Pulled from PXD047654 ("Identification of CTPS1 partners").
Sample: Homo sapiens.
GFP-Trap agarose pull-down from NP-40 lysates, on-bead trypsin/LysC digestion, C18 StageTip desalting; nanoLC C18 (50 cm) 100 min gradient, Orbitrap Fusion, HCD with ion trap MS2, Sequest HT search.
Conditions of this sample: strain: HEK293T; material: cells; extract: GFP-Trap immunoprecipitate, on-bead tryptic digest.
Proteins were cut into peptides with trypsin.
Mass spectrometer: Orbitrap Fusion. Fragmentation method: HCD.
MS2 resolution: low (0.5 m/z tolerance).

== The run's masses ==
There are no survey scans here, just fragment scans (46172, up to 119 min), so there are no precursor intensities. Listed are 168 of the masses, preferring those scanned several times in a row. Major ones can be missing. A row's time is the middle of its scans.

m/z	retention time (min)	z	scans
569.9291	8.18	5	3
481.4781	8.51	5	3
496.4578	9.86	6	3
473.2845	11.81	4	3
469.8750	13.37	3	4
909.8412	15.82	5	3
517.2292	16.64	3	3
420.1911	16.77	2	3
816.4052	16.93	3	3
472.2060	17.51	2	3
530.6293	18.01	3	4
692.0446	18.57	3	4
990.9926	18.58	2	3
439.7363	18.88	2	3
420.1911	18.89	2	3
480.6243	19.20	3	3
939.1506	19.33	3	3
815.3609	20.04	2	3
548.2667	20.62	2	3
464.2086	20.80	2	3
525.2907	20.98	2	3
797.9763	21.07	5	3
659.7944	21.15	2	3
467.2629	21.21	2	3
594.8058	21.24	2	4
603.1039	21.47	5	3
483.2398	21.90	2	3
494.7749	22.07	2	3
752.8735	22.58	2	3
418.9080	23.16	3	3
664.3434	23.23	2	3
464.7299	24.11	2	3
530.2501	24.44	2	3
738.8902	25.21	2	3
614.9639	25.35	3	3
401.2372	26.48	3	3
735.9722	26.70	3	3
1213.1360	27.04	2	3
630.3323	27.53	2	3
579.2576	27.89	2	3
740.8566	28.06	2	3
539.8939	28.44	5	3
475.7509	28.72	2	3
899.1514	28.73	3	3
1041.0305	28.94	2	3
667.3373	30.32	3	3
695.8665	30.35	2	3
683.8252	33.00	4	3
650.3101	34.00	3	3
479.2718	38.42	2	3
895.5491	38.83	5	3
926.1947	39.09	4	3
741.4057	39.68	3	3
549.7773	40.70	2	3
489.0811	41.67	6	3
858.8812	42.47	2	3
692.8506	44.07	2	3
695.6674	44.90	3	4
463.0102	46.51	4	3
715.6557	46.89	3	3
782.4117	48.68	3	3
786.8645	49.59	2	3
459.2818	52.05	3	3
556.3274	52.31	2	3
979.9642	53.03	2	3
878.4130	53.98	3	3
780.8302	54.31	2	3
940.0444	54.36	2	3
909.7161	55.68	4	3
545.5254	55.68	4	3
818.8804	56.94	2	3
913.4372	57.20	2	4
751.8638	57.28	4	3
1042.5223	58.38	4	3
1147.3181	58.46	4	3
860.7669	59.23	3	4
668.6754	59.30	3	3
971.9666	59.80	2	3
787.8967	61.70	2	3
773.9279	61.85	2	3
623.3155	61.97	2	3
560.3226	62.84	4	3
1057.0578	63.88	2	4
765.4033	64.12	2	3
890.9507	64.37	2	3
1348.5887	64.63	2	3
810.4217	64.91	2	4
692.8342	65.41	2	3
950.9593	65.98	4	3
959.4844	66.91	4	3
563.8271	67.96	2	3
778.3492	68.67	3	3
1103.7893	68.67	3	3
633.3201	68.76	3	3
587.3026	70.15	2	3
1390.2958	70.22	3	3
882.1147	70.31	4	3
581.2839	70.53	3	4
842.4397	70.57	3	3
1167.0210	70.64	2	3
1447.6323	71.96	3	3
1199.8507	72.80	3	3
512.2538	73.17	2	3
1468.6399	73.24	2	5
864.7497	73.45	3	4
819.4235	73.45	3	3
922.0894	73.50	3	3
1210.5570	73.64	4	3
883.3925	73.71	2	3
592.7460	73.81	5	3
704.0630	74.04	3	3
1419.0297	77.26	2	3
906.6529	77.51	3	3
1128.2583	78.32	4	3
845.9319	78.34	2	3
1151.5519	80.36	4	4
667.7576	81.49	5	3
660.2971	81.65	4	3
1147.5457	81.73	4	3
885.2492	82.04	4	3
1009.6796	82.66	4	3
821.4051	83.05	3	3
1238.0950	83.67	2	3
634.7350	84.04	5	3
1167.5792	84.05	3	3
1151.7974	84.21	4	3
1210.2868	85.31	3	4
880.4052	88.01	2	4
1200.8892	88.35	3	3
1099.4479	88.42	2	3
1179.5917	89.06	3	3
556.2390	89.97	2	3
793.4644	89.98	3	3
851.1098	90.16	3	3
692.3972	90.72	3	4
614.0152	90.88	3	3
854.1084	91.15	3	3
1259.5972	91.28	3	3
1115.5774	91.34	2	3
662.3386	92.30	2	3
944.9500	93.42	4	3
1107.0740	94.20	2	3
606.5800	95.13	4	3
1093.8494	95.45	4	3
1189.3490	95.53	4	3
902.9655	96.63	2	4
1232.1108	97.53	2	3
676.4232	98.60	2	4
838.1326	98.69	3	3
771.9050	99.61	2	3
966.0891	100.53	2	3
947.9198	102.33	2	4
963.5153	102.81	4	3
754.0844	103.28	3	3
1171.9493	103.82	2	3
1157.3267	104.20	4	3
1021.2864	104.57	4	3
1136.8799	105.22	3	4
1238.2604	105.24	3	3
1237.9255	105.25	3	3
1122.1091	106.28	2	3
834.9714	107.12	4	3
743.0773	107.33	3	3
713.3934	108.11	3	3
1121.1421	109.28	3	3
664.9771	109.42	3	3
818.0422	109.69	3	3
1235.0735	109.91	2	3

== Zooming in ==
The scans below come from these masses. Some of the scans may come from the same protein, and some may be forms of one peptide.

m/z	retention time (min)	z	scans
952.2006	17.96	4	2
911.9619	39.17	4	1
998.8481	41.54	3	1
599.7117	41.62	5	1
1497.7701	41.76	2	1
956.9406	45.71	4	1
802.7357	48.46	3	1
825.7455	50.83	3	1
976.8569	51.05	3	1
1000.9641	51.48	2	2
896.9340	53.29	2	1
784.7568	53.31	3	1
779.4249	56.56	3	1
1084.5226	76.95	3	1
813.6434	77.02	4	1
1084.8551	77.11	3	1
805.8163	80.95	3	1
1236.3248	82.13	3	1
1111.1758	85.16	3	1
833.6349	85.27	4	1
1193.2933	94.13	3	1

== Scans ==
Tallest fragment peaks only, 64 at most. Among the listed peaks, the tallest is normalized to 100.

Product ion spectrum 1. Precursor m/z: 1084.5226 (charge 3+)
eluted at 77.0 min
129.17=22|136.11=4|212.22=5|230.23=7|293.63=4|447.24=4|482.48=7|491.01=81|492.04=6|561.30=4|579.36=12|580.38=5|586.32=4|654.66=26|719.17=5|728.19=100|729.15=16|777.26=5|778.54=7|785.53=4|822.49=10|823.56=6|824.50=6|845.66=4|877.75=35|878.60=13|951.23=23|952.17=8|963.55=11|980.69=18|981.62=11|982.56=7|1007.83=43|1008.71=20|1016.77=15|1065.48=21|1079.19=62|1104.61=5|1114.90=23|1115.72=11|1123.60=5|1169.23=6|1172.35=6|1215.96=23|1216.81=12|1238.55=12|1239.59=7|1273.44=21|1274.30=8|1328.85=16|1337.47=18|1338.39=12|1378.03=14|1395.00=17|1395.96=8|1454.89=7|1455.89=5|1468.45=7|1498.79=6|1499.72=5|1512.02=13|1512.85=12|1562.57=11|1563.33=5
Candidates, best first: {"KTSFDQDSDVDIFPSDFPTEPPSLPRTGR": "near certain, 99%"}
Peak identities:
129.17=22 n/a|136.11=4 n/a|212.22=5 b2-H2O|230.23=7 b2|293.63=4 y5 2+|447.24=4 b4-NH3|482.48=7 n/a|491.01=81 y9 2+|492.04=6 n/a|561.30=4 b5-H2O|579.36=12 b5|580.38=5 b5 iso1|586.32=4 y5|654.66=26 y12 2+|719.17=5 n/a|728.19=100 y13 2+|729.15=16 n/a|777.26=5 n/a|778.54=7 n/a|785.53=4 y14 2+|822.49=10 b7|823.56=6 b7 iso1|824.50=6 n/a|845.66=4 n/a|877.75=35 y16 2+|878.60=13 n/a|951.23=23 y17 2+|952.17=8 n/a|963.55=11 y9-NH3|980.69=18 y9|981.62=11 y9 iso1|982.56=7 n/a|1007.83=43 y18 2+ or b27 3+|1008.71=20 n/a|1016.77=15 n/a|1065.48=21 y19 2+|1079.19=62 n/a|1104.61=5 n/a|1114.90=23 y20 2+|1115.72=11 n/a|1123.60=5 b10|1169.23=6 n/a|1172.35=6 y21 2+|1215.96=23 y22 2+|1216.81=12 n/a|1238.55=12 b11|1239.59=7 b11 iso1|1273.44=21 y23 2+|1274.30=8 n/a|1328.85=16 n/a|1337.47=18 y24 2+|1338.39=12 n/a|1378.03=14 n/a|1395.00=17 y25 2+|1395.96=8 n/a|1454.89=7 y13|1455.89=5 y13 iso1|1468.45=7 y26 2+|1498.79=6 b13|1499.72=5 b13 iso1|1512.02=13 y27 2+|1512.85=12 n/a|1562.57=11 y28 2+|1563.33=5 n/a

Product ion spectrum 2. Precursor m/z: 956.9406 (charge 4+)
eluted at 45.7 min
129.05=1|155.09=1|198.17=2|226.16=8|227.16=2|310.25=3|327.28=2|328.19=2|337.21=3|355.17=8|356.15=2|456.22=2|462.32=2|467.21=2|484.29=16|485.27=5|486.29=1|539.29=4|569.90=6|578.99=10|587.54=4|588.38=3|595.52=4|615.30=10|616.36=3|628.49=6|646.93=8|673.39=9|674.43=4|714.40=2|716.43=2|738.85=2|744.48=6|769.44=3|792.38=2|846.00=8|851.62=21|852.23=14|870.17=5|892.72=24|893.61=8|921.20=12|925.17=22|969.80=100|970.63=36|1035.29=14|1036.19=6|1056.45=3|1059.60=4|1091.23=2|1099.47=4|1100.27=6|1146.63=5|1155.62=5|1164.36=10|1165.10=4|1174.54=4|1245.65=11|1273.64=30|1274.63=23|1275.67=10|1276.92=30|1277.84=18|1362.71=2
Candidates, best first: {"QSQESRMPETVPQEEMPGPPLNSESGEEAPTGRDK": "very likely, 90%"}
Peak identities:
129.05=1 n/a|155.09=1 n/a|198.17=2 n/a|226.16=8 n/a|227.16=2 n/a|310.25=3 n/a|327.28=2 b3-NH3|328.19=2 n/a|337.21=3 y6 2+|355.17=8 n/a|356.15=2 n/a|456.22=2 b4-NH3|462.32=2 n/a|467.21=2 n/a|484.29=16 n/a|485.27=5 n/a|486.29=1 n/a|539.29=4 n/a|569.90=6 n/a|578.99=10 b10-H2O 2+|587.54=4 n/a|588.38=3 n/a|595.52=4 y17 3+|615.30=10 n/a|616.36=3 n/a|628.49=6 n/a|646.93=8 y19 3+|673.39=9 y6|674.43=4 y6 iso1|714.40=2 n/a|716.43=2 b6|738.85=2 n/a|744.48=6 y7|769.44=3 n/a|792.38=2 n/a|846.00=8 n/a|851.62=21 y24 3+|852.23=14 n/a|870.17=5 n/a|892.72=24 y17 2+|893.61=8 n/a|921.20=12 y18 2+|925.17=22 n/a|969.80=100 y19 2+|970.63=36 n/a|1035.29=14 y20 2+|1036.19=6 n/a|1056.45=3 b9-NH3|1059.60=4 y10|1091.23=2 n/a|1099.47=4 y21 2+|1100.27=6 n/a|1146.63=5 y11|1155.62=5 n/a|1164.36=10 y22 2+|1165.10=4 n/a|1174.54=4 b10|1245.65=11 a11|1273.64=30 b11|1274.63=23 b11 iso1|1275.67=10 n/a|1276.92=30 y24 2+|1277.84=18 n/a|1362.71=2 y13

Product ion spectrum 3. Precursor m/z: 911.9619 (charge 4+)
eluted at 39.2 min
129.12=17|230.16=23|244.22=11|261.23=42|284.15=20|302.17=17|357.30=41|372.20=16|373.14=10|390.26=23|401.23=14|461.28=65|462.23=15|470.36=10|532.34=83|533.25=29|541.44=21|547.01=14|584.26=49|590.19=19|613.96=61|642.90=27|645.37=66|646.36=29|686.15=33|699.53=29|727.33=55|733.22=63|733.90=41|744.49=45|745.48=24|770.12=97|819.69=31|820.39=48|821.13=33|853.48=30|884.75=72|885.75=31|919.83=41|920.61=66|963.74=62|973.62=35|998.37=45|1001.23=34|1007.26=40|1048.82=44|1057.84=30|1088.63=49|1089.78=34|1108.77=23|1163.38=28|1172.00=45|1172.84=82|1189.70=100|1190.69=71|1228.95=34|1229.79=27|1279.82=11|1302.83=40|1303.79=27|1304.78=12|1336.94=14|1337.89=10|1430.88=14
Candidates, best first: {"ATEVSKTPEAREAPATQASSTTQLTDTQVLAAENK": "near certain, 99%"}
Peak identities:
129.12=17 y1-H2O|230.16=23 n/a|244.22=11 y2-NH3|261.23=42 y2|284.15=20 b3-H2O|302.17=17 b3|357.30=41 n/a|372.20=16 y3-H2O|373.14=10 n/a|390.26=23 y3|401.23=14 b4|461.28=65 y4|462.23=15 y4 iso1|470.36=10 b5-H2O|532.34=83 y5|533.25=29 y5 iso1|541.44=21 n/a|547.01=14 n/a|584.26=49 n/a|590.19=19 b17 3+|613.96=61 b18 3+|642.90=27 b19 3+ or y12-H2O 2+|645.37=66 y6|646.36=29 y6 iso1|686.15=33 b13 2+|699.53=29 n/a|727.33=55 n/a|733.22=63 n/a|733.90=41 n/a|744.49=45 y7|745.48=24 y7 iso1|770.12=97 b15 2+|819.69=31 b24 3+|820.39=48 b16 2+|821.13=33 n/a|853.48=30 b25 3+|884.75=72 b17 2+|885.75=31 n/a|919.83=41 n/a|920.61=66 n/a|963.74=62 b19 2+|973.62=35 y9|998.37=45 n/a|1001.23=34 b29 3+|1007.26=40 b20 2+|1048.82=44 n/a|1057.84=30 b21 2+|1088.63=49 y10|1089.78=34 n/a|1108.77=23 n/a|1163.38=28 b23-H2O 2+|1172.00=45 b23 2+|1172.84=82 n/a|1189.70=100 y11|1190.69=71 y11 iso1|1228.95=34 b24 2+|1229.79=27 n/a|1279.82=11 n/a|1302.83=40 y12|1303.79=27 y12 iso1|1304.78=12 n/a|1336.94=14 b26 2+|1337.89=10 n/a|1430.88=14 y13

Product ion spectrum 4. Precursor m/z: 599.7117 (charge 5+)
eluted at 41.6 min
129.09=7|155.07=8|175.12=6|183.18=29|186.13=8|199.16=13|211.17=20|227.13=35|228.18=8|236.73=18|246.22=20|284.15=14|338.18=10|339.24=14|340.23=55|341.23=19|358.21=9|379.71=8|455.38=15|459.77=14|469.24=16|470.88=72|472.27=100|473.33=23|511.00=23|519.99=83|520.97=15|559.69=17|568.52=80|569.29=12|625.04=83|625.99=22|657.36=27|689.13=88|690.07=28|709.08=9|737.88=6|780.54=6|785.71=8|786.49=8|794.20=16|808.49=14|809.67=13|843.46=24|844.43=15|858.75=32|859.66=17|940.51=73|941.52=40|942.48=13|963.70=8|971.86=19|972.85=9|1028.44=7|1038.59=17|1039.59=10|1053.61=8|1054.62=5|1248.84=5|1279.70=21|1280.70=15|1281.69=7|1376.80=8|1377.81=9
Candidates, best first: {"KERGHTVTEPIQPLEPELPGEGQPEAR": "near certain, 99%"}
Peak identities:
129.09=7 n/a|155.07=8 n/a|175.12=6 y1|183.18=29 n/a|186.13=8 n/a|199.16=13 n/a|211.17=20 n/a|227.13=35 n/a|228.18=8 n/a|236.73=18 n/a|246.22=20 y2|284.15=14 n/a|338.18=10 n/a|339.24=14 n/a|340.23=55 n/a|341.23=19 n/a|358.21=9 y3-NH3|379.71=8 n/a|455.38=15 b8 2+ or y4-NH3|459.77=14 n/a|469.24=16 n/a|470.88=72 y9 2+|472.27=100 y4|473.33=23 y4 iso1|511.00=23 n/a|519.99=83 b9 2+|520.97=15 n/a|559.69=17 n/a|568.52=80 b10 2+|569.29=12 n/a|625.04=83 b11 2+|625.99=22 n/a|657.36=27 y6|689.13=88 b12 2+|690.07=28 n/a|709.08=9 n/a|737.88=6 b13 2+|780.54=6 a7|785.71=8 n/a|786.49=8 n/a|794.20=16 b14 2+|808.49=14 b7|809.67=13 n/a|843.46=24 y8|844.43=15 y8 iso1|858.75=32 b15 2+|859.66=17 n/a|940.51=73 y9|941.52=40 y9 iso1|942.48=13 n/a|963.70=8 n/a|971.86=19 b17 2+|972.85=9 n/a|1028.44=7 b18 2+|1038.59=17 b9|1039.59=10 b9 iso1|1053.61=8 y10|1054.62=5 y10 iso1|1248.84=5 b11|1279.70=21 y12|1280.70=15 y12 iso1|1281.69=7 n/a|1376.80=8 b12|1377.81=9 n/a

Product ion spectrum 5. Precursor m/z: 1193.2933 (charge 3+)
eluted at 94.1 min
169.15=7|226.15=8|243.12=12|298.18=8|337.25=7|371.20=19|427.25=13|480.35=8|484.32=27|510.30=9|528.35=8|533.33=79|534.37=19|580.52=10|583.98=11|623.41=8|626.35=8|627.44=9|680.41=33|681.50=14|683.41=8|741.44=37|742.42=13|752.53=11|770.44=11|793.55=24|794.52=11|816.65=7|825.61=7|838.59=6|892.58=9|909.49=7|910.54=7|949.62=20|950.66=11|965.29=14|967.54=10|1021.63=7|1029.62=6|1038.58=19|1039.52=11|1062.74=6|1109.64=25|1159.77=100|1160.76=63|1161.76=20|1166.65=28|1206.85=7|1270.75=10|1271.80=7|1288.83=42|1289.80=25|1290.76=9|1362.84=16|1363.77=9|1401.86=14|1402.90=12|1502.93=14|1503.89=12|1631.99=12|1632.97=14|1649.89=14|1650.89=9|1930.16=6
Candidates, best first: {"NQQLKEPEAAGPVGTEPTVETLEPLGVLFPSTTK": "near certain, 99%"}
Peak identities:
169.15=7 n/a|226.15=8 b2-NH3|243.12=12 b2|298.18=8 n/a|337.25=7 n/a|371.20=19 b3|427.25=13 n/a|480.35=8 n/a|484.32=27 b4|510.30=9 n/a|528.35=8 n/a|533.33=79 y5|534.37=19 y5 iso1|580.52=10 y11 2+|583.98=11 b11 2+|623.41=8 b12-H2O 2+|626.35=8 n/a|627.44=9 n/a|680.41=33 y6|681.50=14 y6 iso1|683.41=8 n/a|741.44=37 b6|742.42=13 b6 iso1|752.53=11 n/a|770.44=11 n/a|793.55=24 y7|794.52=11 y7 iso1|816.65=7 y15 2+|825.61=7 b16 2+|838.59=6 b7|892.58=9 y8|909.49=7 n/a|910.54=7 n/a|949.62=20 y9|950.66=11 y9 iso1|965.29=14 y18 2+ or b19-H2O 2+|967.54=10 b8|1021.63=7 b9-NH3|1029.62=6 n/a|1038.58=19 b9 or b20 2+|1039.52=11 n/a|1062.74=6 y10|1109.64=25 b10|1159.77=100 y11|1160.76=63 y11 iso1|1161.76=20 n/a|1166.65=28 b11|1206.85=7 y23 2+|1270.75=10 y25 2+ or y12-H2O|1271.80=7 n/a|1288.83=42 y12|1289.80=25 y12 iso1|1290.76=9 n/a|1362.84=16 b13|1363.77=9 b13 iso1|1401.86=14 y13|1402.90=12 y13 iso1|1502.93=14 y14|1503.89=12 y14 iso1|1631.99=12 y15|1632.97=14 n/a|1649.89=14 b16|1650.89=9 b16 iso1|1930.16=6 b19-NH3

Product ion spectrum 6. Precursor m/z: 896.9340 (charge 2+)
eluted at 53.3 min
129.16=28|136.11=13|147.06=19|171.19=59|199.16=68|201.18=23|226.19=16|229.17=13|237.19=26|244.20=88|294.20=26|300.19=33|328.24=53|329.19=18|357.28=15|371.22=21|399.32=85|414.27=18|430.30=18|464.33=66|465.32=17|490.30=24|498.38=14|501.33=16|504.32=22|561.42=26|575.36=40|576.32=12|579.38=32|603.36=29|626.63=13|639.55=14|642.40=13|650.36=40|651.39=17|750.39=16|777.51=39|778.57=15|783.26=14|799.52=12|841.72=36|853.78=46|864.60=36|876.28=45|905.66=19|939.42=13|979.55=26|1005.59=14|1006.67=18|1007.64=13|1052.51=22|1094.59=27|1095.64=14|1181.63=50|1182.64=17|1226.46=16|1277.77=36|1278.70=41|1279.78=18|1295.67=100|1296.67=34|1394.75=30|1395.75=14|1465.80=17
Candidates, best first: {"VVEAVNSDSDSEFGIPK": "near certain, 99%"}
Peak identities:
129.16=28 y1-H2O|136.11=13 n/a|147.06=19 y1|171.19=59 a2|199.16=68 b2|201.18=23 n/a|226.19=16 y2-H2O|229.17=13 n/a|237.19=26 n/a|244.20=88 y2|294.20=26 n/a|300.19=33 a3|328.24=53 b3|329.19=18 n/a|357.28=15 y3|371.22=21 a4|399.32=85 b4|414.27=18 y4|430.30=18 n/a|464.33=66 n/a|465.32=17 n/a|490.30=24 y9 2+|498.38=14 b5|501.33=16 n/a|504.32=22 n/a|561.42=26 y5|575.36=40 n/a|576.32=12 n/a|579.38=32 n/a|603.36=29 n/a|626.63=13 n/a|639.55=14 y12-H2O 2+|642.40=13 n/a|650.36=40 n/a|651.39=17 n/a|750.39=16 n/a|777.51=39 y7|778.57=15 y7 iso1|783.26=14 n/a|799.52=12 n/a|841.72=36 n/a|853.78=46 n/a|864.60=36 n/a|876.28=45 n/a|905.66=19 n/a|939.42=13 n/a|979.55=26 y9|1005.59=14 n/a|1006.67=18 n/a|1007.64=13 n/a|1052.51=22 n/a|1094.59=27 y10|1095.64=14 y10 iso1|1181.63=50 y11|1182.64=17 y11 iso1|1226.46=16 n/a|1277.77=36 n/a|1278.70=41 n/a|1279.78=18 n/a|1295.67=100 y12|1296.67=34 y12 iso1|1394.75=30 y13|1395.75=14 y13 iso1|1465.80=17 y14

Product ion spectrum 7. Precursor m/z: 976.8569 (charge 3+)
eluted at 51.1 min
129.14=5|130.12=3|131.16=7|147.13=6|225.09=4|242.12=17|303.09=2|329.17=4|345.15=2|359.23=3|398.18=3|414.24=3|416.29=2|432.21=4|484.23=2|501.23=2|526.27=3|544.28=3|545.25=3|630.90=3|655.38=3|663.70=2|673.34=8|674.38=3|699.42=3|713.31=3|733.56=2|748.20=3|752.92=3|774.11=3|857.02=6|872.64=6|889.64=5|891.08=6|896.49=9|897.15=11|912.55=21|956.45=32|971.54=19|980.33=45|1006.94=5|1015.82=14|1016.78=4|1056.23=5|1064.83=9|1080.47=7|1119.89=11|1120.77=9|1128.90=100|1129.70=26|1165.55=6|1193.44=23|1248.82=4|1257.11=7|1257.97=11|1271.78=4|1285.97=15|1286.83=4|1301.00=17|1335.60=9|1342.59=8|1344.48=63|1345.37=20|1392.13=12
Candidates, best first: {"LQSSQEPEAPPPRDVALLQGRANDLVK": "near certain, 99%"}
Peak identities:
129.14=5 y1-H2O|130.12=3 n/a|131.16=7 n/a|147.13=6 y1|225.09=4 b2-NH3|242.12=17 b2|303.09=2 n/a|329.17=4 b3|345.15=2 n/a|359.23=3 y3|398.18=3 b4-H2O|414.24=3 n/a|416.29=2 b4|432.21=4 n/a|484.23=2 n/a|501.23=2 n/a|526.27=3 b5-H2O|544.28=3 b5|545.25=3 n/a|630.90=3 n/a|655.38=3 b6-H2O|663.70=2 n/a|673.34=8 b6|674.38=3 b6 iso1|699.42=3 n/a|713.31=3 n/a|733.56=2 n/a|748.20=3 n/a|752.92=3 n/a|774.11=3 n/a|857.02=6 n/a|872.64=6 y8|889.64=5 n/a|891.08=6 n/a|896.49=9 y25 3+|897.15=11 n/a|912.55=21 n/a|956.45=32 b18-H2O 2+ or b18-NH3 2+|971.54=19 n/a|980.33=45 y18 2+|1006.94=5 n/a|1015.82=14 y19 2+|1016.78=4 n/a|1056.23=5 n/a|1064.83=9 n/a|1080.47=7 n/a|1119.89=11 y21-H2O 2+|1120.77=9 n/a|1128.90=100 y21 2+|1129.70=26 n/a|1165.55=6 n/a|1193.44=23 y22 2+|1248.82=4 n/a|1257.11=7 y23 2+|1257.97=11 n/a|1271.78=4 n/a|1285.97=15 b24 2+|1286.83=4 n/a|1301.00=17 y24 2+|1335.60=9 y25-H2O 2+ or y25-NH3 2+|1342.59=8 n/a|1344.48=63 y25 2+|1345.37=20 n/a|1392.13=12 b26 2+

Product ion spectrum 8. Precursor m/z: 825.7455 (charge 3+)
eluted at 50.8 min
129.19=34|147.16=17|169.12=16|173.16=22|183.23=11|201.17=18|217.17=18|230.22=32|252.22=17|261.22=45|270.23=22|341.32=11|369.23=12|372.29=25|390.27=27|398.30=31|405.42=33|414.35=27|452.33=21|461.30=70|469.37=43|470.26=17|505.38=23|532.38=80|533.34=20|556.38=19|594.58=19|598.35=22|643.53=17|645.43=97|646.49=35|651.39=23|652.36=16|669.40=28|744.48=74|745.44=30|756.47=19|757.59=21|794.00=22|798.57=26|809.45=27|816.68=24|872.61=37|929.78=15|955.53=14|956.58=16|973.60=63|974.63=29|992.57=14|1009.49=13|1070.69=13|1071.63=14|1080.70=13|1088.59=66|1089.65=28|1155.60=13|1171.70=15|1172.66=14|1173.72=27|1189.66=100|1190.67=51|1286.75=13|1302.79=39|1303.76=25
Compared with scan 3, the neutral mass is about 1169.60 Da lighter. The peaks in common include that scan's y4, y5, y6, y7, y9, y10, y11 and y12.
Candidates, best first: {"EAPATQASSTTQLTDTQVLAAENK": "near certain, 99%"}
Peak identities:
129.19=34 y1-H2O|147.16=17 y1|169.12=16 n/a|173.16=22 a2|183.23=11 b2-H2O|201.17=18 b2|217.17=18 n/a|230.22=32 n/a|252.22=17 n/a|261.22=45 y2|270.23=22 a3|341.32=11 n/a|369.23=12 b4|372.29=25 y3-H2O|390.27=27 y3|398.30=31 n/a|405.42=33 n/a|414.35=27 n/a|452.33=21 b5-H2O|461.30=70 y4|469.37=43 n/a|470.26=17 n/a|505.38=23 n/a|532.38=80 y5|533.34=20 y5 iso1|556.38=19 n/a|594.58=19 n/a|598.35=22 b6|643.53=17 n/a|645.43=97 y6|646.49=35 y6 iso1|651.39=23 b7-H2O|652.36=16 n/a|669.40=28 b7|744.48=74 y7|745.44=30 y7 iso1|756.47=19 b8|757.59=21 y14-H2O 2+|794.00=22 n/a|798.57=26 n/a|809.45=27 n/a|816.68=24 n/a|872.61=37 y8|929.78=15 n/a|955.53=14 y9-H2O|956.58=16 y9-NH3|973.60=63 y9|974.63=29 y9 iso1|992.57=14 n/a|1009.49=13 n/a|1070.69=13 y10-H2O|1071.63=14 y10-NH3|1080.70=13 y21-H2O 2+|1088.59=66 y10|1089.65=28 n/a|1155.60=13 b12-H2O|1171.70=15 y11-H2O|1172.66=14 n/a|1173.72=27 y23 2+ or b12|1189.66=100 y11|1190.67=51 y11 iso1|1286.75=13 b13|1302.79=39 y12|1303.76=25 y12 iso1

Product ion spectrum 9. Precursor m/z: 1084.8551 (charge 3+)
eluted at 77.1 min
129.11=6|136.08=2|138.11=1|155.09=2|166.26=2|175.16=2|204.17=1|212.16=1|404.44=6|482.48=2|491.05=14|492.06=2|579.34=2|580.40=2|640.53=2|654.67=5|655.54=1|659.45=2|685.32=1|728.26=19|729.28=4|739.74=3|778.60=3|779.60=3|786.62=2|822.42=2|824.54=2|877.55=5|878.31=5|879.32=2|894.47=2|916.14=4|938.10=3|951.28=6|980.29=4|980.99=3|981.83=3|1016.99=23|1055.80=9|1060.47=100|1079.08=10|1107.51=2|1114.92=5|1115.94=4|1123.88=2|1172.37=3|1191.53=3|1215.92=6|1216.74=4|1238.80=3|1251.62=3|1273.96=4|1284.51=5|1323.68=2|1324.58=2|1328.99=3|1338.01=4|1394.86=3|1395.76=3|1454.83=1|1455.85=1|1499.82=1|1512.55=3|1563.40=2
Candidates, best first: {"KTSFDQDSDVDIFPSDFPTEPPSLPRTGR picked at isotope +1": "near certain, 99%"}
Peak identities:
129.11=6 n/a|136.08=2 n/a|138.11=1 n/a|155.09=2 n/a|166.26=2 n/a|175.16=2 y1|204.17=1 n/a|212.16=1 n/a|404.44=6 n/a|482.48=2 n/a|491.05=14 y9 2+|492.06=2 n/a|579.34=2 b5|580.40=2 n/a|640.53=2 n/a|654.67=5 n/a|655.54=1 n/a|659.45=2 n/a|685.32=1 n/a|728.26=19 y13 2+|729.28=4 n/a|739.74=3 n/a|778.60=3 n/a|779.60=3 n/a|786.62=2 y7|822.42=2 n/a|824.54=2 n/a|877.55=5 y16 2+|878.31=5 n/a|879.32=2 n/a|894.47=2 n/a|916.14=4 n/a|938.10=3 n/a|951.28=6 y17 2+|980.29=4 n/a|980.99=3 n/a|981.83=3 n/a|1016.99=23 n/a|1055.80=9 y19-H2O 2+|1060.47=100 n/a|1079.08=10 n/a|1107.51=2 n/a|1114.92=5 y20 2+|1115.94=4 n/a|1123.88=2 n/a|1172.37=3 y21 2+|1191.53=3 n/a|1215.92=6 y22 2+|1216.74=4 n/a|1238.80=3 n/a|1251.62=3 n/a|1273.96=4 n/a|1284.51=5 n/a|1323.68=2 a12|1324.58=2 b24-H2O 2+|1328.99=3 n/a|1338.01=4 n/a|1394.86=3 y25 2+|1395.76=3 n/a|1454.83=1 n/a|1455.85=1 n/a|1499.82=1 n/a|1512.55=3 n/a|1563.40=2 n/a

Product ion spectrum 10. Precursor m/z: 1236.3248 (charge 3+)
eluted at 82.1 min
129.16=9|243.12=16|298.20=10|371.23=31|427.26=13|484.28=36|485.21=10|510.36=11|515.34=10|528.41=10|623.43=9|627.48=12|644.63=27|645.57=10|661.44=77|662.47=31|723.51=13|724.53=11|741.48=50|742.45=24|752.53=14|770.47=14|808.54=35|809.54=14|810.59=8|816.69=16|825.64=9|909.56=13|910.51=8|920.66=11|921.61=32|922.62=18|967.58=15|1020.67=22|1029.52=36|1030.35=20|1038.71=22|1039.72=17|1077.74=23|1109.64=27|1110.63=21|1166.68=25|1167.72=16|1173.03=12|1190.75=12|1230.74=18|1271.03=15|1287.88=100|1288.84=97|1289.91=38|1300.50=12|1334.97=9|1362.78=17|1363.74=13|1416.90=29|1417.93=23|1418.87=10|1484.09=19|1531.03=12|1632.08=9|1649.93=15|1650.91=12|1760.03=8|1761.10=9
Candidates, best first: {"NQQLKEPEAAGPVGTEPTVETLEPLGVLFPSTTKK picked at isotope +1": "near certain, 99%"}
Peak identities:
129.16=9 y1-H2O|243.12=16 b2|298.20=10 n/a|371.23=31 b3|427.26=13 n/a|484.28=36 b4|485.21=10 b4 iso1|510.36=11 n/a|515.34=10 n/a|528.41=10 n/a|623.43=9 n/a|627.48=12 n/a|644.63=27 y12 2+|645.57=10 n/a|661.44=77 y6|662.47=31 y6 iso1|723.51=13 b6-H2O|724.53=11 n/a|741.48=50 b6|742.45=24 b6 iso1|752.53=14 n/a|770.47=14 n/a|808.54=35 y7|809.54=14 y7 iso1|810.59=8 n/a|816.69=16 n/a|825.64=9 b16 2+|909.56=13 n/a|910.51=8 n/a|920.66=11 n/a|921.61=32 y8|922.62=18 y8 iso1|967.58=15 b8|1020.67=22 y9|1029.52=36 y19 2+ or b20-H2O 2+|1030.35=20 n/a|1038.71=22 b20 2+ or b9|1039.72=17 n/a|1077.74=23 y10|1109.64=27 b10|1110.63=21 b10 iso1|1166.68=25 b11|1167.72=16 b11 iso1|1173.03=12 y22 2+|1190.75=12 y11|1230.74=18 n/a|1271.03=15 y24 2+|1287.88=100 y12|1288.84=97 y12 iso1|1289.91=38 n/a|1300.50=12 n/a|1334.97=9 y26 2+ or b26-H2O 2+|1362.78=17 b13|1363.74=13 b13 iso1|1416.90=29 y13|1417.93=23 y13 iso1|1418.87=10 n/a|1484.09=19 n/a|1531.03=12 n/a|1632.08=9 n/a|1649.93=15 b16|1650.91=12 b16 iso1|1760.03=8 y16|1761.10=9 y16 iso1

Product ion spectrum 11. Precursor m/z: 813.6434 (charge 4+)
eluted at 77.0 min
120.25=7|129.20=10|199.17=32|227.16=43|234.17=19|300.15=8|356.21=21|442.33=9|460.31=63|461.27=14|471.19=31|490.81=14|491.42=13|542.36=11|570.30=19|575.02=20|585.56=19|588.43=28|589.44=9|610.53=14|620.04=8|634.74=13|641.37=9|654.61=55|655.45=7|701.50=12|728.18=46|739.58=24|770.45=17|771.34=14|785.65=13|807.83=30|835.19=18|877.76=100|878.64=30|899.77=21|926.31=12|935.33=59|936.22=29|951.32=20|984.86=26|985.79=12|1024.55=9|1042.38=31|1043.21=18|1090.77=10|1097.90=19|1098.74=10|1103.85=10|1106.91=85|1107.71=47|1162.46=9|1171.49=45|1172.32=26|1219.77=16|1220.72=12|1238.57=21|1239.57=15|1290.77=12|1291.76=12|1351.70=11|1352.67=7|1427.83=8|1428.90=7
The same neutral mass as scan 1, in a different charge state and at about the same time. Shared peaks include scan 1's b11, y9 2+, y12 2+, y13 2+, y14 2+, y16 2+ and y17 2+.
Candidates, best first: {"KTSFDQDSDVDIFPSDFPTEPPSLPRTGR": "very likely, 90%"}
Peak identities:
120.25=7 imm F|129.20=10 n/a|199.17=32 n/a|227.16=43 n/a|234.17=19 n/a|300.15=8 b3-NH3|356.21=21 n/a|442.33=9 y8 2+|460.31=63 n/a|461.27=14 n/a|471.19=31 n/a|490.81=14 y9 2+|491.42=13 n/a|542.36=11 n/a|570.30=19 n/a|575.02=20 n/a|585.56=19 y16 3+|588.43=28 n/a|589.44=9 n/a|610.53=14 n/a|620.04=8 b11 2+|634.74=13 n/a|641.37=9 n/a|654.61=55 y12 2+|655.45=7 n/a|701.50=12 n/a|728.18=46 y13 2+|739.58=24 n/a|770.45=17 n/a|771.34=14 n/a|785.65=13 y14 2+|807.83=30 n/a|835.19=18 n/a|877.76=100 y16 2+|878.64=30 n/a|899.77=21 b16 2+|926.31=12 n/a|935.33=59 n/a|936.22=29 n/a|951.32=20 y17 2+|984.86=26 n/a|985.79=12 n/a|1024.55=9 b9|1042.38=31 n/a|1043.21=18 n/a|1090.77=10 n/a|1097.90=19 n/a|1098.74=10 n/a|1103.85=10 n/a|1106.91=85 n/a|1107.71=47 n/a|1162.46=9 n/a|1171.49=45 n/a|1172.32=26 n/a|1219.77=16 n/a|1220.72=12 n/a|1238.57=21 b11|1239.57=15 b11 iso1|1290.77=12 y12-NH3|1291.76=12 y12-NH3 iso1|1351.70=11 b12|1352.67=7 b12 iso1|1427.83=8 n/a|1428.90=7 n/a

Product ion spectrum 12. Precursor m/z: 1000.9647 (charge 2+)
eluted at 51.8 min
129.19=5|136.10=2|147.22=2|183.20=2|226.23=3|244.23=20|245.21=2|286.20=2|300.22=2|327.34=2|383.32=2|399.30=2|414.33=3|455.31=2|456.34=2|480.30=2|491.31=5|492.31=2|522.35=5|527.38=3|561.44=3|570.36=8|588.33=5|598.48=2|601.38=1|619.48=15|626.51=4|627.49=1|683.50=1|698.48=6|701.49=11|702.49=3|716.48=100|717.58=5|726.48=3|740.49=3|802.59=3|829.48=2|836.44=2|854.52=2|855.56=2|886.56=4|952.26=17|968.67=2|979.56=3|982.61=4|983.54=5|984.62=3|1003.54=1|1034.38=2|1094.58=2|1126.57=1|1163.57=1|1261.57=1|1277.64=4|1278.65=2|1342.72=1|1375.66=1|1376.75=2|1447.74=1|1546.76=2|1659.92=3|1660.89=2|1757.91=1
Compared with scan 6, this peptide measures about 208.06 Da heavier. The peaks in common include that scan's y1, y2, y4, y5 and y9.
Candidates, best first: {"KVVEAVNS[+79.9663]DSDSEFGIPK": "very likely, 95%"}
Peak identities:
129.19=5 y1-H2O|136.10=2 n/a|147.22=2 y1|183.20=2 n/a|226.23=3 y2-H2O|244.23=20 y2|245.21=2 n/a|286.20=2 n/a|300.22=2 n/a|327.34=2 n/a|383.32=2 n/a|399.30=2 n/a|414.33=3 y4|455.31=2 n/a|456.34=2 n/a|480.30=2 n/a|491.31=5 n/a|492.31=2 n/a|522.35=5 n/a|527.38=3 b5|561.44=3 y5|570.36=8 n/a|588.33=5 n/a|598.48=2 n/a|601.38=1 n/a|619.48=15 n/a|626.51=4 b6|627.49=1 b6 iso1|683.50=1 n/a|698.48=6 n/a|701.49=11 n/a|702.49=3 n/a|716.48=100 n/a|717.58=5 n/a|726.48=3 n/a|740.49=3 b7|802.59=3 n/a|829.48=2 n/a|836.44=2 n/a|854.52=2 n/a|855.56=2 n/a|886.56=4 n/a|952.26=17 p-H3PO4 2+|968.67=2 n/a|979.56=3 y9|982.61=4 n/a|983.54=5 n/a|984.62=3 n/a|1003.54=1 n/a|1034.38=2 n/a|1094.58=2 n/a|1126.57=1 b11-H3PO4|1163.57=1 y11-H3PO4|1261.57=1 n/a|1277.64=4 y12-H3PO4|1278.65=2 y12-H3PO4 iso1|1342.72=1 b13-H3PO4|1375.66=1 n/a|1376.75=2 y13-H3PO4|1447.74=1 y14-H3PO4|1546.76=2 b15-H3PO4|1659.92=3 b16-H3PO4|1660.89=2 b16-H3PO4 iso1|1757.91=1 n/a

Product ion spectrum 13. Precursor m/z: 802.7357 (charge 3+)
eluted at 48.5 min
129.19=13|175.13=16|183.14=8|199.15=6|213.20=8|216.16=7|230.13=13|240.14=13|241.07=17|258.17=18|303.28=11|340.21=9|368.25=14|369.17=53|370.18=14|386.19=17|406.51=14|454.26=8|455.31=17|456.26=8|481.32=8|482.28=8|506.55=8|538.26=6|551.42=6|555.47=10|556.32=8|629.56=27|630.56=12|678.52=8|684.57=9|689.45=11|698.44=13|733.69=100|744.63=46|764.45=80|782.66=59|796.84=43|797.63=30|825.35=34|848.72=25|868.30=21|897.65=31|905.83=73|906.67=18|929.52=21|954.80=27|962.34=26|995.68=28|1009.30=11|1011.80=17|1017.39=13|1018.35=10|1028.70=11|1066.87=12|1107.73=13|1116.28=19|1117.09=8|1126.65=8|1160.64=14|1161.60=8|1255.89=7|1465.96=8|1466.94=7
Candidates, best first: {"QEQINTEPLEDTVLS[+79.9663]PTKKR": "very likely, 95%"}
Peak identities:
129.19=13 n/a|175.13=16 y1|183.14=8 n/a|199.15=6 n/a|213.20=8 n/a|216.16=7 y3 2+|230.13=13 a2|240.14=13 b2-H2O|241.07=17 b2-NH3|258.17=18 b2|303.28=11 y2|340.21=9 n/a|368.25=14 b3-H2O|369.17=53 b3-NH3|370.18=14 b3-NH3 iso1|386.19=17 b3|406.51=14 y7-H3PO4 2+|454.26=8 n/a|455.31=17 y7 2+|456.26=8 n/a|481.32=8 b4-H2O|482.28=8 b4-NH3|506.55=8 y9-H3PO4 2+|538.26=6 n/a|551.42=6 n/a|555.47=10 y9 2+|556.32=8 n/a|629.56=27 y5|630.56=12 y5 iso1|678.52=8 n/a|684.57=9 n/a|689.45=11 n/a|698.44=13 y6-H3PO4|733.69=100 y13-H3PO4 2+ or y12 2+|744.63=46 n/a|764.45=80 n/a|782.66=59 y13 2+|796.84=43 p-H2O 3+|797.63=30 n/a|825.35=34 b7-H2O|848.72=25 y15-H3PO4 2+|868.30=21 n/a|897.65=31 y15 2+|905.83=73 y16-H3PO4 2+|906.67=18 n/a|929.52=21 n/a|954.80=27 y16 2+|962.34=26 y17-H3PO4 2+|995.68=28 n/a|1009.30=11 n/a|1011.80=17 n/a|1017.39=13 n/a|1018.35=10 n/a|1028.70=11 n/a|1066.87=12 n/a|1107.73=13 b19-H2O 2+|1116.28=19 n/a|1117.09=8 n/a|1126.65=8 y10-H3PO4|1160.64=14 n/a|1161.60=8 n/a|1255.89=7 y11-H3PO4|1465.96=8 y13-H3PO4|1466.94=7 n/a

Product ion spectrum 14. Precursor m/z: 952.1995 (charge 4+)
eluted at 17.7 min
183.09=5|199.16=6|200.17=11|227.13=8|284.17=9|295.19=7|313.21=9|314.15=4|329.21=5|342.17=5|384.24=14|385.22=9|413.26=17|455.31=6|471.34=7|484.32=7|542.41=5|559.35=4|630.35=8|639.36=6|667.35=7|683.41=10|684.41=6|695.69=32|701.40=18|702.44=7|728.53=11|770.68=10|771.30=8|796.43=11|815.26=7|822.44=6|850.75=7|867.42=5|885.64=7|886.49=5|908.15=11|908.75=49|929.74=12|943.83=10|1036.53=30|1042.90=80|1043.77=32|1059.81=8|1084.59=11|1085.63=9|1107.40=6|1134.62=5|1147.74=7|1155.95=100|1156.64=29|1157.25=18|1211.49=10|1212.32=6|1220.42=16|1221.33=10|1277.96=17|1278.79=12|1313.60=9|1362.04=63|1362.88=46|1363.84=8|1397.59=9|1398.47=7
Candidates, best first: {"AQETEAAPSQAPADEPEPESAAAQSQENQDTRPKVK": "near certain, 99%"}
Peak identities:
183.09=5 b2-NH3|199.16=6 n/a|200.17=11 b2|227.13=8 n/a|284.17=9 n/a|295.19=7 n/a|313.21=9 n/a|314.15=4 n/a|329.21=5 b3|342.17=5 n/a|384.24=14 n/a|385.22=9 n/a|413.26=17 b4-NH3|455.31=6 n/a|471.34=7 y4|484.32=7 n/a|542.41=5 b5-NH3|559.35=4 b5|630.35=8 b6|639.36=6 n/a|667.35=7 n/a|683.41=10 b7-H2O|684.41=6 n/a|695.69=32 y19 3+|701.40=18 b7|702.44=7 b7 iso1|728.53=11 y6|770.68=10 n/a|771.30=8 n/a|796.43=11 n/a|815.26=7 y14 2+|822.44=6 n/a|850.75=7 y15 2+|867.42=5 b9-H2O|885.64=7 b9|886.49=5 n/a|908.15=11 n/a|908.75=49 n/a|929.74=12 y17 2+|943.83=10 n/a|1036.53=30 n/a|1042.90=80 y19 2+|1043.77=32 n/a|1059.81=8 y30 3+|1084.59=11 b11|1085.63=9 n/a|1107.40=6 y20 2+|1134.62=5 n/a|1147.74=7 n/a|1155.95=100 y21 2+|1156.64=29 n/a|1157.25=18 n/a|1211.49=10 y22-H2O 2+ or y22-NH3 2+|1212.32=6 n/a|1220.42=16 y22 2+|1221.33=10 n/a|1277.96=17 y23 2+|1278.79=12 n/a|1313.60=9 y24 2+|1362.04=63 y25 2+|1362.88=46 n/a|1363.84=8 n/a|1397.59=9 y26 2+|1398.47=7 n/a

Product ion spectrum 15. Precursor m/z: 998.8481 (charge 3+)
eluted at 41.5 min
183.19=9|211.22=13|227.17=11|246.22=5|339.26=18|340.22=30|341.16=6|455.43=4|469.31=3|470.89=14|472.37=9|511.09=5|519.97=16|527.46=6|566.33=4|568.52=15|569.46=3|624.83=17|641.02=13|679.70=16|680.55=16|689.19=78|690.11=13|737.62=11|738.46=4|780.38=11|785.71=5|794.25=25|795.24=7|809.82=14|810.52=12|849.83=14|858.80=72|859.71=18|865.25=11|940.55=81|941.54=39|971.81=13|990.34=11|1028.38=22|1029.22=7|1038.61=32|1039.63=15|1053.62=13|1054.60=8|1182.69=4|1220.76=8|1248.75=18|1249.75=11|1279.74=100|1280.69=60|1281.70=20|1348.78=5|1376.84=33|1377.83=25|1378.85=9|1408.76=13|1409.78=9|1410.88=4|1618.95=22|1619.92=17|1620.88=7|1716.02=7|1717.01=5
Same neutral mass as scan 4, at another charge and at about the same time. Shared peaks include scan 4's b17 2+, b18 2+, y2, y4, y9, y9 2+, y10 and y12.
Candidates, best first: {"KERGHTVTEPIQPLEPELPGEGQPEAR": "near certain, 99%"}
Peak identities:
183.19=9 n/a|211.22=13 n/a|227.17=11 n/a|246.22=5 y2|339.26=18 n/a|340.22=30 n/a|341.16=6 n/a|455.43=4 n/a|469.31=3 n/a|470.89=14 y9 2+|472.37=9 y4|511.09=5 n/a|519.97=16 b9 2+|527.46=6 y10 2+|566.33=4 n/a|568.52=15 b10 2+|569.46=3 n/a|624.83=17 b11 2+|641.02=13 n/a|679.70=16 n/a|680.55=16 n/a|689.19=78 b12 2+|690.11=13 n/a|737.62=11 b13 2+|738.46=4 n/a|780.38=11 b21 3+|785.71=5 n/a|794.25=25 b14 2+|795.24=7 n/a|809.82=14 y15 2+|810.52=12 n/a|849.83=14 b15-H2O 2+|858.80=72 b15 2+|859.71=18 n/a|865.25=11 y16-H2O 2+|940.55=81 y9|941.54=39 y9 iso1|971.81=13 b17 2+|990.34=11 n/a|1028.38=22 b18 2+|1029.22=7 n/a|1038.61=32 b9|1039.63=15 b9 iso1|1053.62=13 y10|1054.60=8 y10 iso1|1182.69=4 y11|1220.76=8 a11|1248.75=18 b11|1249.75=11 b11 iso1|1279.74=100 y12|1280.69=60 y12 iso1|1281.70=20 n/a|1348.78=5 a12|1376.84=33 b12|1377.83=25 b12 iso1|1378.85=9 n/a|1408.76=13 y13|1409.78=9 y13 iso1|1410.88=4 n/a|1618.95=22 y15|1619.92=17 y15 iso1|1620.88=7 n/a|1716.02=7 b15|1717.01=5 b15 iso1

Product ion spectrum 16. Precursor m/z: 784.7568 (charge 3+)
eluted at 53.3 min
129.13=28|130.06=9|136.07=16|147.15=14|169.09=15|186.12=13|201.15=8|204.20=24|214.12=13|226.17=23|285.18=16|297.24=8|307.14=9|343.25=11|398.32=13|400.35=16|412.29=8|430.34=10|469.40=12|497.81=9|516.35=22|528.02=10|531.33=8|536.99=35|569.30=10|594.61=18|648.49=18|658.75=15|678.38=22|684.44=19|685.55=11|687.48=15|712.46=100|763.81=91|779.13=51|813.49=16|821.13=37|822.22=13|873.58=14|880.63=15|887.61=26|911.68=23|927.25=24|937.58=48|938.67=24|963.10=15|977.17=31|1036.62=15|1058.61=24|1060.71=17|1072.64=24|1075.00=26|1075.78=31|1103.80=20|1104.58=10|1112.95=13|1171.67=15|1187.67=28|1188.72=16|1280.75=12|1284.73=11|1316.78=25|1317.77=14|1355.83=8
Candidates, best first: {"RVM[+15.9949]IPVPAGVEDGQTVRMPVGK": "near certain, 99%"}
Peak identities:
129.13=28 a1 or y1-H2O|130.06=9 n/a|136.07=16 n/a|147.15=14 y1|169.09=15 n/a|186.12=13 n/a|201.15=8 n/a|204.20=24 y2|214.12=13 n/a|226.17=23 n/a|285.18=16 n/a|297.24=8 n/a|307.14=9 b5 2+|343.25=11 n/a|398.32=13 n/a|400.35=16 y4|412.29=8 n/a|430.34=10 n/a|469.40=12 b9 2+|497.81=9 n/a|516.35=22 b4|528.02=10 n/a|531.33=8 y5|536.99=35 y10 2+|569.30=10 n/a|594.61=18 y11 2+|648.49=18 n/a|658.75=15 y12 2+|678.38=22 n/a|684.44=19 a6 or b19 3+|685.55=11 n/a|687.48=15 y6|712.46=100 b6|763.81=91 n/a|779.13=51 p-H2O 3+|813.49=16 n/a|821.13=37 y16 2+|822.22=13 n/a|873.58=14 n/a|880.63=15 b8|887.61=26 y8|911.68=23 b17 2+|927.25=24 n/a|937.58=48 b9|938.67=24 b9 iso1|963.10=15 n/a|977.17=31 b18 2+|1036.62=15 b10|1058.61=24 n/a|1060.71=17 n/a|1072.64=24 y10|1075.00=26 b20 2+|1075.78=31 n/a|1103.80=20 b21 2+|1104.58=10 n/a|1112.95=13 n/a|1171.67=15 n/a|1187.67=28 y11|1188.72=16 y11 iso1|1280.75=12 b12|1284.73=11 n/a|1316.78=25 y12|1317.77=14 y12 iso1|1355.83=8 n/a

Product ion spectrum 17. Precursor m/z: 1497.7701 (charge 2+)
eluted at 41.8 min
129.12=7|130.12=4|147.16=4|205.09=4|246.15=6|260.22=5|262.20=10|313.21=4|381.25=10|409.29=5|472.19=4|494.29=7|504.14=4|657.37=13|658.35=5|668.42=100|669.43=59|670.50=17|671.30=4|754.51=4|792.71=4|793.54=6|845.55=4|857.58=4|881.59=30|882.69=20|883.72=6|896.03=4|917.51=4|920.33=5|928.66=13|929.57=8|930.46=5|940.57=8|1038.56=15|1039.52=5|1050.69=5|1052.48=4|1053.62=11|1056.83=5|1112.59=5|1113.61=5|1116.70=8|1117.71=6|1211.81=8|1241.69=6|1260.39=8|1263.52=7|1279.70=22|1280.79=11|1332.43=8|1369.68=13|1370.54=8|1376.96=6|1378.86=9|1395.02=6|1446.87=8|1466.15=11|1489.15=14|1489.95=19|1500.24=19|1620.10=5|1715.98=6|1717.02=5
The same neutral mass as scan 15, in a different charge state and at about the same time. The peaks in common include scan 15's b9, b12, b15, y2, y4, y9, y10 and y12.
Candidates, best first: {"KERGHTVTEPIQPLEPELPGEGQPEAR": "very likely, 90%"}
Peak identities:
129.12=7 n/a|130.12=4 n/a|147.16=4 n/a|205.09=4 n/a|246.15=6 y2|260.22=5 n/a|262.20=10 n/a|313.21=4 n/a|381.25=10 n/a|409.29=5 n/a|472.19=4 y4|494.29=7 n/a|504.14=4 n/a|657.37=13 y6|658.35=5 y6 iso1|668.42=100 n/a|669.43=59 n/a|670.50=17 n/a|671.30=4 n/a|754.51=4 n/a|792.71=4 n/a|793.54=6 n/a|845.55=4 n/a|857.58=4 n/a|881.59=30 a8|882.69=20 n/a|883.72=6 n/a|896.03=4 n/a|917.51=4 n/a|920.33=5 n/a|928.66=13 n/a|929.57=8 n/a|930.46=5 n/a|940.57=8 y9|1038.56=15 b9|1039.52=5 b9 iso1|1050.69=5 n/a|1052.48=4 n/a|1053.62=11 y10|1056.83=5 n/a|1112.59=5 n/a|1113.61=5 n/a|1116.70=8 n/a|1117.71=6 n/a|1211.81=8 n/a|1241.69=6 n/a|1260.39=8 n/a|1263.52=7 n/a|1279.70=22 y12|1280.79=11 y12 iso1|1332.43=8 n/a|1369.68=13 y25 2+|1370.54=8 n/a|1376.96=6 b12|1378.86=9 n/a|1395.02=6 n/a|1446.87=8 n/a|1466.15=11 n/a|1489.15=14 p-H2O 2+|1489.95=19 n/a|1500.24=19 n/a|1620.10=5 n/a|1715.98=6 b15|1717.02=5 b15 iso1

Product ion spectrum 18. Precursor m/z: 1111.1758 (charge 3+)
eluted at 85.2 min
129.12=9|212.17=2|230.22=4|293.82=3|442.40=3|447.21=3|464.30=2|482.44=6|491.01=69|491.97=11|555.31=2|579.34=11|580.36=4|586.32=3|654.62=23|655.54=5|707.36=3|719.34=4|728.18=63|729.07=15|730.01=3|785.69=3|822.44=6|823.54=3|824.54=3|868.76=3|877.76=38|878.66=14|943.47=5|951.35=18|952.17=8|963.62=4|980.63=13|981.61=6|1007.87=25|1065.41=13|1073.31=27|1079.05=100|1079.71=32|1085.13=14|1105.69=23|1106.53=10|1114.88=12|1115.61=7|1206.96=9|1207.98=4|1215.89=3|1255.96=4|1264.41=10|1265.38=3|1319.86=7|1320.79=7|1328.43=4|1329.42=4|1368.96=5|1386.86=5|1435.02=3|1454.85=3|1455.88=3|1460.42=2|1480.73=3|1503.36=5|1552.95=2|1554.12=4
Compared with scan 1, this peptide measures about 79.96 Da heavier. The peaks in common include scan 1's y12 2+, y13, y13 2+, y14 2+, y16 2+, y17 2+, y19 2+ and y20 2+.
Candidates, best first: {"KTSFDQDS[+79.9663]DVDIFPSDFPTEPPSLPRTGR": "very likely, 95%"}
Peak identities:
129.12=9 n/a|212.17=2 b2-H2O|230.22=4 b2|293.82=3 y5 2+|442.40=3 y8 2+|447.21=3 b4-NH3|464.30=2 b4|482.44=6 n/a|491.01=69 y9 2+|491.97=11 n/a|555.31=2 y10 2+|579.34=11 b5|580.36=4 b5 iso1|586.32=3 y5|654.62=23 y12 2+|655.54=5 n/a|707.36=3 b6|719.34=4 n/a|728.18=63 y13 2+|729.07=15 n/a|730.01=3 n/a|785.69=3 y14 2+|822.44=6 b7|823.54=3 b7 iso1|824.54=3 n/a|868.76=3 n/a|877.76=38 y16 2+|878.66=14 n/a|943.47=5 n/a|951.35=18 y17 2+|952.17=8 n/a|963.62=4 y9-NH3|980.63=13 y9|981.61=6 y9 iso1|1007.87=25 y18 2+|1065.41=13 y19 2+|1073.31=27 n/a|1079.05=100 n/a|1079.71=32 n/a|1085.13=14 n/a|1105.69=23 n/a|1106.53=10 n/a|1114.88=12 y20 2+|1115.61=7 n/a|1206.96=9 y22-H3PO4 2+|1207.98=4 n/a|1215.89=3 n/a|1255.96=4 n/a|1264.41=10 y23-H3PO4 2+ or b22-H2O 2+|1265.38=3 n/a|1319.86=7 n/a|1320.79=7 n/a|1328.43=4 y24-H3PO4 2+|1329.42=4 n/a|1368.96=5 n/a|1386.86=5 n/a|1435.02=3 n/a|1454.85=3 y13|1455.88=3 y13 iso1|1460.42=2 n/a|1480.73=3 b13-H3PO4|1503.36=5 n/a|1552.95=2 n/a|1554.12=4 n/a

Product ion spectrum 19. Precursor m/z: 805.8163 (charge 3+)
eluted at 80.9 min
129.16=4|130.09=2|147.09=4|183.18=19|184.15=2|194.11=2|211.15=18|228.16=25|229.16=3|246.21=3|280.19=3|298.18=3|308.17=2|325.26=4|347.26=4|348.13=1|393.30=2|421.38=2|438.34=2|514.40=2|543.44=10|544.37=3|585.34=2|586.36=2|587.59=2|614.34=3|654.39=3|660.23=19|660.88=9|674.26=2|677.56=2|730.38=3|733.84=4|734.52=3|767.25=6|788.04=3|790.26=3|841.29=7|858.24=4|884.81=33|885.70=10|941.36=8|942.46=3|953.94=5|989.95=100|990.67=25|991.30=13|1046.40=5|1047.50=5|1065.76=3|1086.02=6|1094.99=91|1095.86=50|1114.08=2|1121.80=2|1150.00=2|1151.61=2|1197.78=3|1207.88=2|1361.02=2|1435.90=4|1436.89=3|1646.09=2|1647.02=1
Candidates, best first: {"VQPLPISTIIRGPTLGASAPVTVK": "near certain, 99%"}
Peak identities:
129.16=4 y1-H2O|130.09=2 n/a|147.09=4 y1|183.18=19 n/a|184.15=2 n/a|194.11=2 n/a|211.15=18 b2-NH3|228.16=25 b2|229.16=3 n/a|246.21=3 y2|280.19=3 n/a|298.18=3 n/a|308.17=2 n/a|325.26=4 b3|347.26=4 y3|348.13=1 n/a|393.30=2 n/a|421.38=2 n/a|438.34=2 b4|514.40=2 n/a|543.44=10 y5|544.37=3 y5 iso1|585.34=2 n/a|586.36=2 n/a|587.59=2 n/a|614.34=3 y6|654.39=3 n/a|660.23=19 y20 3+|660.88=9 n/a|674.26=2 n/a|677.56=2 y14 2+|730.38=3 n/a|733.84=4 y15 2+|734.52=3 n/a|767.25=6 n/a|788.04=3 n/a|790.26=3 n/a|841.29=7 y17 2+|858.24=4 b17 2+|884.81=33 y18 2+|885.70=10 n/a|941.36=8 y19 2+|942.46=3 n/a|953.94=5 n/a|989.95=100 y20 2+|990.67=25 n/a|991.30=13 n/a|1046.40=5 y21 2+|1047.50=5 n/a|1065.76=3 n/a|1086.02=6 n/a|1094.99=91 y22 2+|1095.86=50 n/a|1114.08=2 n/a|1121.80=2 n/a|1150.00=2 n/a|1151.61=2 n/a|1197.78=3 y13|1207.88=2 n/a|1361.02=2 n/a|1435.90=4 n/a|1436.89=3 n/a|1646.09=2 n/a|1647.02=1 n/a

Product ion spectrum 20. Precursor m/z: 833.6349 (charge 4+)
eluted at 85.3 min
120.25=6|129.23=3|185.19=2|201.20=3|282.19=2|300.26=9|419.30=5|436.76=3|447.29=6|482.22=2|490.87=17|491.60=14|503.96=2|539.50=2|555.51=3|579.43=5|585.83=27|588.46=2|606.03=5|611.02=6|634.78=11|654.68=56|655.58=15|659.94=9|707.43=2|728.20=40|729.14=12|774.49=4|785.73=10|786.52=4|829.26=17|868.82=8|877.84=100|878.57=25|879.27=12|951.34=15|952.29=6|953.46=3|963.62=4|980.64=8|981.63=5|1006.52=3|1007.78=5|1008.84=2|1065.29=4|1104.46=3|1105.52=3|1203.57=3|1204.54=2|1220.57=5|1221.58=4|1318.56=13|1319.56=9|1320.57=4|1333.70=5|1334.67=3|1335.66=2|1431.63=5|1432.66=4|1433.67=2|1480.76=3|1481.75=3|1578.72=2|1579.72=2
The same neutral mass as scan 18, at another charge and at about the same time. Recurring here: that scan's y10 2+, y12 2+, y13 2+, y14 2+, y16 2+, y17 2+, y18 2+ and y19 2+.
Candidates, best first: {"KTSFDQDS[+79.9663]DVDIFPSDFPTEPPSLPRTGR": "very likely, 90%"}
Peak identities:
120.25=6 imm F|129.23=3 n/a|185.19=2 n/a|201.20=3 n/a|282.19=2 n/a|300.26=9 b3-NH3|419.30=5 n/a|436.76=3 n/a|447.29=6 b4-NH3|482.22=2 n/a|490.87=17 y9 2+|491.60=14 n/a|503.96=2 b9-H3PO4 2+|539.50=2 n/a|555.51=3 y10 2+|579.43=5 n/a|585.83=27 n/a|588.46=2 n/a|606.03=5 y11 2+|611.02=6 b11-H3PO4 2+|634.78=11 y17 3+|654.68=56 y12 2+|655.58=15 n/a|659.94=9 b11 2+|707.43=2 b6|728.20=40 y13 2+|729.14=12 n/a|774.49=4 n/a|785.73=10 y14 2+|786.52=4 n/a|829.26=17 n/a|868.82=8 y16-H2O 2+ or y16-NH3 2+|877.84=100 y16 2+|878.57=25 n/a|879.27=12 n/a|951.34=15 y17 2+|952.29=6 n/a|953.46=3 n/a|963.62=4 y9-NH3|980.64=8 y9|981.63=5 y9 iso1|1006.52=3 b9-H3PO4|1007.78=5 y18 2+|1008.84=2 n/a|1065.29=4 y19 2+|1104.46=3 b9|1105.52=3 n/a|1203.57=3 b10|1204.54=2 b10 iso1|1220.57=5 b11-H3PO4|1221.58=4 b11-H3PO4 iso1|1318.56=13 b11|1319.56=9 b11 iso1|1320.57=4 n/a|1333.70=5 b12-H3PO4|1334.67=3 b12-H3PO4 iso1|1335.66=2 n/a|1431.63=5 b12|1432.66=4 b12 iso1|1433.67=2 n/a|1480.76=3 b13-H3PO4|1481.75=3 b13-H3PO4 iso1|1578.72=2 b13|1579.72=2 b13 iso1

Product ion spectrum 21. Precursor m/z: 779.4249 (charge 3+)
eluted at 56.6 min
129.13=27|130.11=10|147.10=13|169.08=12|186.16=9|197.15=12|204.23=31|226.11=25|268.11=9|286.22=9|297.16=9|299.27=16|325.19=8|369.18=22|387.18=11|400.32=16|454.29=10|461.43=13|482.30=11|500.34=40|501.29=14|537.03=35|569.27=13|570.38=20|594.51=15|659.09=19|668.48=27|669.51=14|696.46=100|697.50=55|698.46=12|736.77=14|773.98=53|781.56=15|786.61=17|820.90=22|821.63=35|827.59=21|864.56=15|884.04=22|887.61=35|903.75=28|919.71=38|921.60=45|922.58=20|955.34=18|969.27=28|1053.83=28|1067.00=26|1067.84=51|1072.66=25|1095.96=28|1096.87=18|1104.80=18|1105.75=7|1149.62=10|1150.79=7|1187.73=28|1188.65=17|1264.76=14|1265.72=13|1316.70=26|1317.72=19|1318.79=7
Relative to scan 16, this peptide measures about 16.00 Da lighter. Recurring here: scan 16's y8, y10, y10 2+, y11, y11 2+, y12, y12 2+ and y16 2+. Shifted by that mass, divided by the ion's charge: that scan's b4 to 500.34, b5 2+ to 299.27, b6 to 696.46, b8 to 864.56, b9 to 921.60.
Candidates, best first: {"RVMIPVPAGVEDGQTVRMPVGK": "near certain, 99%"}
Peak identities:
129.13=27 a1 or y1-H2O|130.11=10 n/a|147.10=13 y1|169.08=12 n/a|186.16=9 y2-H2O|197.15=12 n/a|204.23=31 y2|226.11=25 n/a|268.11=9 n/a|286.22=9 y3-NH3|297.16=9 n/a|299.27=16 b5 2+|325.19=8 n/a|369.18=22 b3-H2O|387.18=11 b3|400.32=16 y4|454.29=10 n/a|461.43=13 b9 2+|482.30=11 b4-H2O|500.34=40 b4|501.29=14 b4 iso1|537.03=35 y10 2+|569.27=13 n/a|570.38=20 n/a|594.51=15 y11 2+|659.09=19 y12 2+|668.48=27 a6|669.51=14 n/a|696.46=100 b6|697.50=55 b6 iso1|698.46=12 n/a|736.77=14 n/a|773.98=53 n/a|781.56=15 n/a|786.61=17 y7|820.90=22 y16 2+|821.63=35 n/a|827.59=21 n/a|864.56=15 b8|884.04=22 n/a|887.61=35 y8|903.75=28 b17 2+|919.71=38 n/a|921.60=45 b9|922.58=20 b9 iso1|955.34=18 n/a|969.27=28 b18 2+|1053.83=28 n/a|1067.00=26 b20 2+|1067.84=51 n/a|1072.66=25 y10|1095.96=28 b21 2+|1096.87=18 n/a|1104.80=18 n/a|1105.75=7 n/a|1149.62=10 b11|1150.79=7 b11 iso1|1187.73=28 y11|1188.65=17 y11 iso1|1264.76=14 b12|1265.72=13 b12 iso1|1316.70=26 y12|1317.72=19 y12 iso1|1318.79=7 n/a

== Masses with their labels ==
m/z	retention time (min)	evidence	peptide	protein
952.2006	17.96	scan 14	AQETEAAPSQAPADEPEPESAAAQSQENQDTRPKVK	MAGED2
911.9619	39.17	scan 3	ATEVSKTPEAREAPATQASSTTQLTDTQVLAAENK	MAGED2
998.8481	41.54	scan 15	KERGHTVTEPIQPLEPELPGEGQPEAR	POLR1G
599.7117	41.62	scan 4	KERGHTVTEPIQPLEPELPGEGQPEAR	POLR1G
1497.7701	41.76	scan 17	KERGHTVTEPIQPLEPELPGEGQPEAR	POLR1G
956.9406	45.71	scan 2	QSQESRMPETVPQEEMPGPPLNSESGEEAPTGRDK	POLR1G
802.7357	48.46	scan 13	QEQINTEPLEDTVLS[+79.9663]PTKKR	POLR1G
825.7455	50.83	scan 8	EAPATQASSTTQLTDTQVLAAENK	MAGED2
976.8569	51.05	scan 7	LQSSQEPEAPPPRDVALLQGRANDLVK	MAGED2
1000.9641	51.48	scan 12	KVVEAVNS[+79.9663]DSDSEFGIPK	TOP2B
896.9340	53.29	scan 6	VVEAVNSDSDSEFGIPK	TOP2B
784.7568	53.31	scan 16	RVM[+15.9949]IPVPAGVEDGQTVRMPVGK	DNAJA3
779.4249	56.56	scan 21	RVMIPVPAGVEDGQTVRMPVGK	DNAJA3
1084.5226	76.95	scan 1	KTSFDQDSDVDIFPSDFPTEPPSLPRTGR	TOP2B
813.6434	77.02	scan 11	KTSFDQDSDVDIFPSDFPTEPPSLPRTGR	TOP2B
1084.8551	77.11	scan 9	KTSFDQDSDVDIFPSDFPTEPPSLPRTGR picked at isotope +1	TOP2B
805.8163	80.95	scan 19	VQPLPISTIIRGPTLGASAPVTVK	MSL2
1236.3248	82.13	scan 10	NQQLKEPEAAGPVGTEPTVETLEPLGVLFPSTTKK picked at isotope +1	POLR1G
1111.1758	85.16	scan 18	KTSFDQDS[+79.9663]DVDIFPSDFPTEPPSLPRTGR	TOP2B
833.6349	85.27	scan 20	KTSFDQDS[+79.9663]DVDIFPSDFPTEPPSLPRTGR	TOP2B
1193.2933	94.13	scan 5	NQQLKEPEAAGPVGTEPTVETLEPLGVLFPSTTK	POLR1G

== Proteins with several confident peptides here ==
- Scans 1, 6, 9, 11, 12, 18 and 20: 3 peptides of DNA topoisomerase 2-beta (TOP2B, Q02880). These scans cover residues 1515-1532 and 1574-1602 of its 1626 residues.
- Scans 2, 4, 5, 10, 13, 15 and 17: 5 peptides of DNA-directed RNA polymerase I subunit RPA34 (POLR1G, O15446). These scans cover residues 218-252, 271-290, 428-454 and 466-500 of its 510 residues.
- Scans 3, 7, 8 and 14: 4 peptides of Melanoma-associated antigen D2 (MAGED2, Q9UNF1). These scans cover residues 66-100, 138-173 and 262-288 of its 606 residues.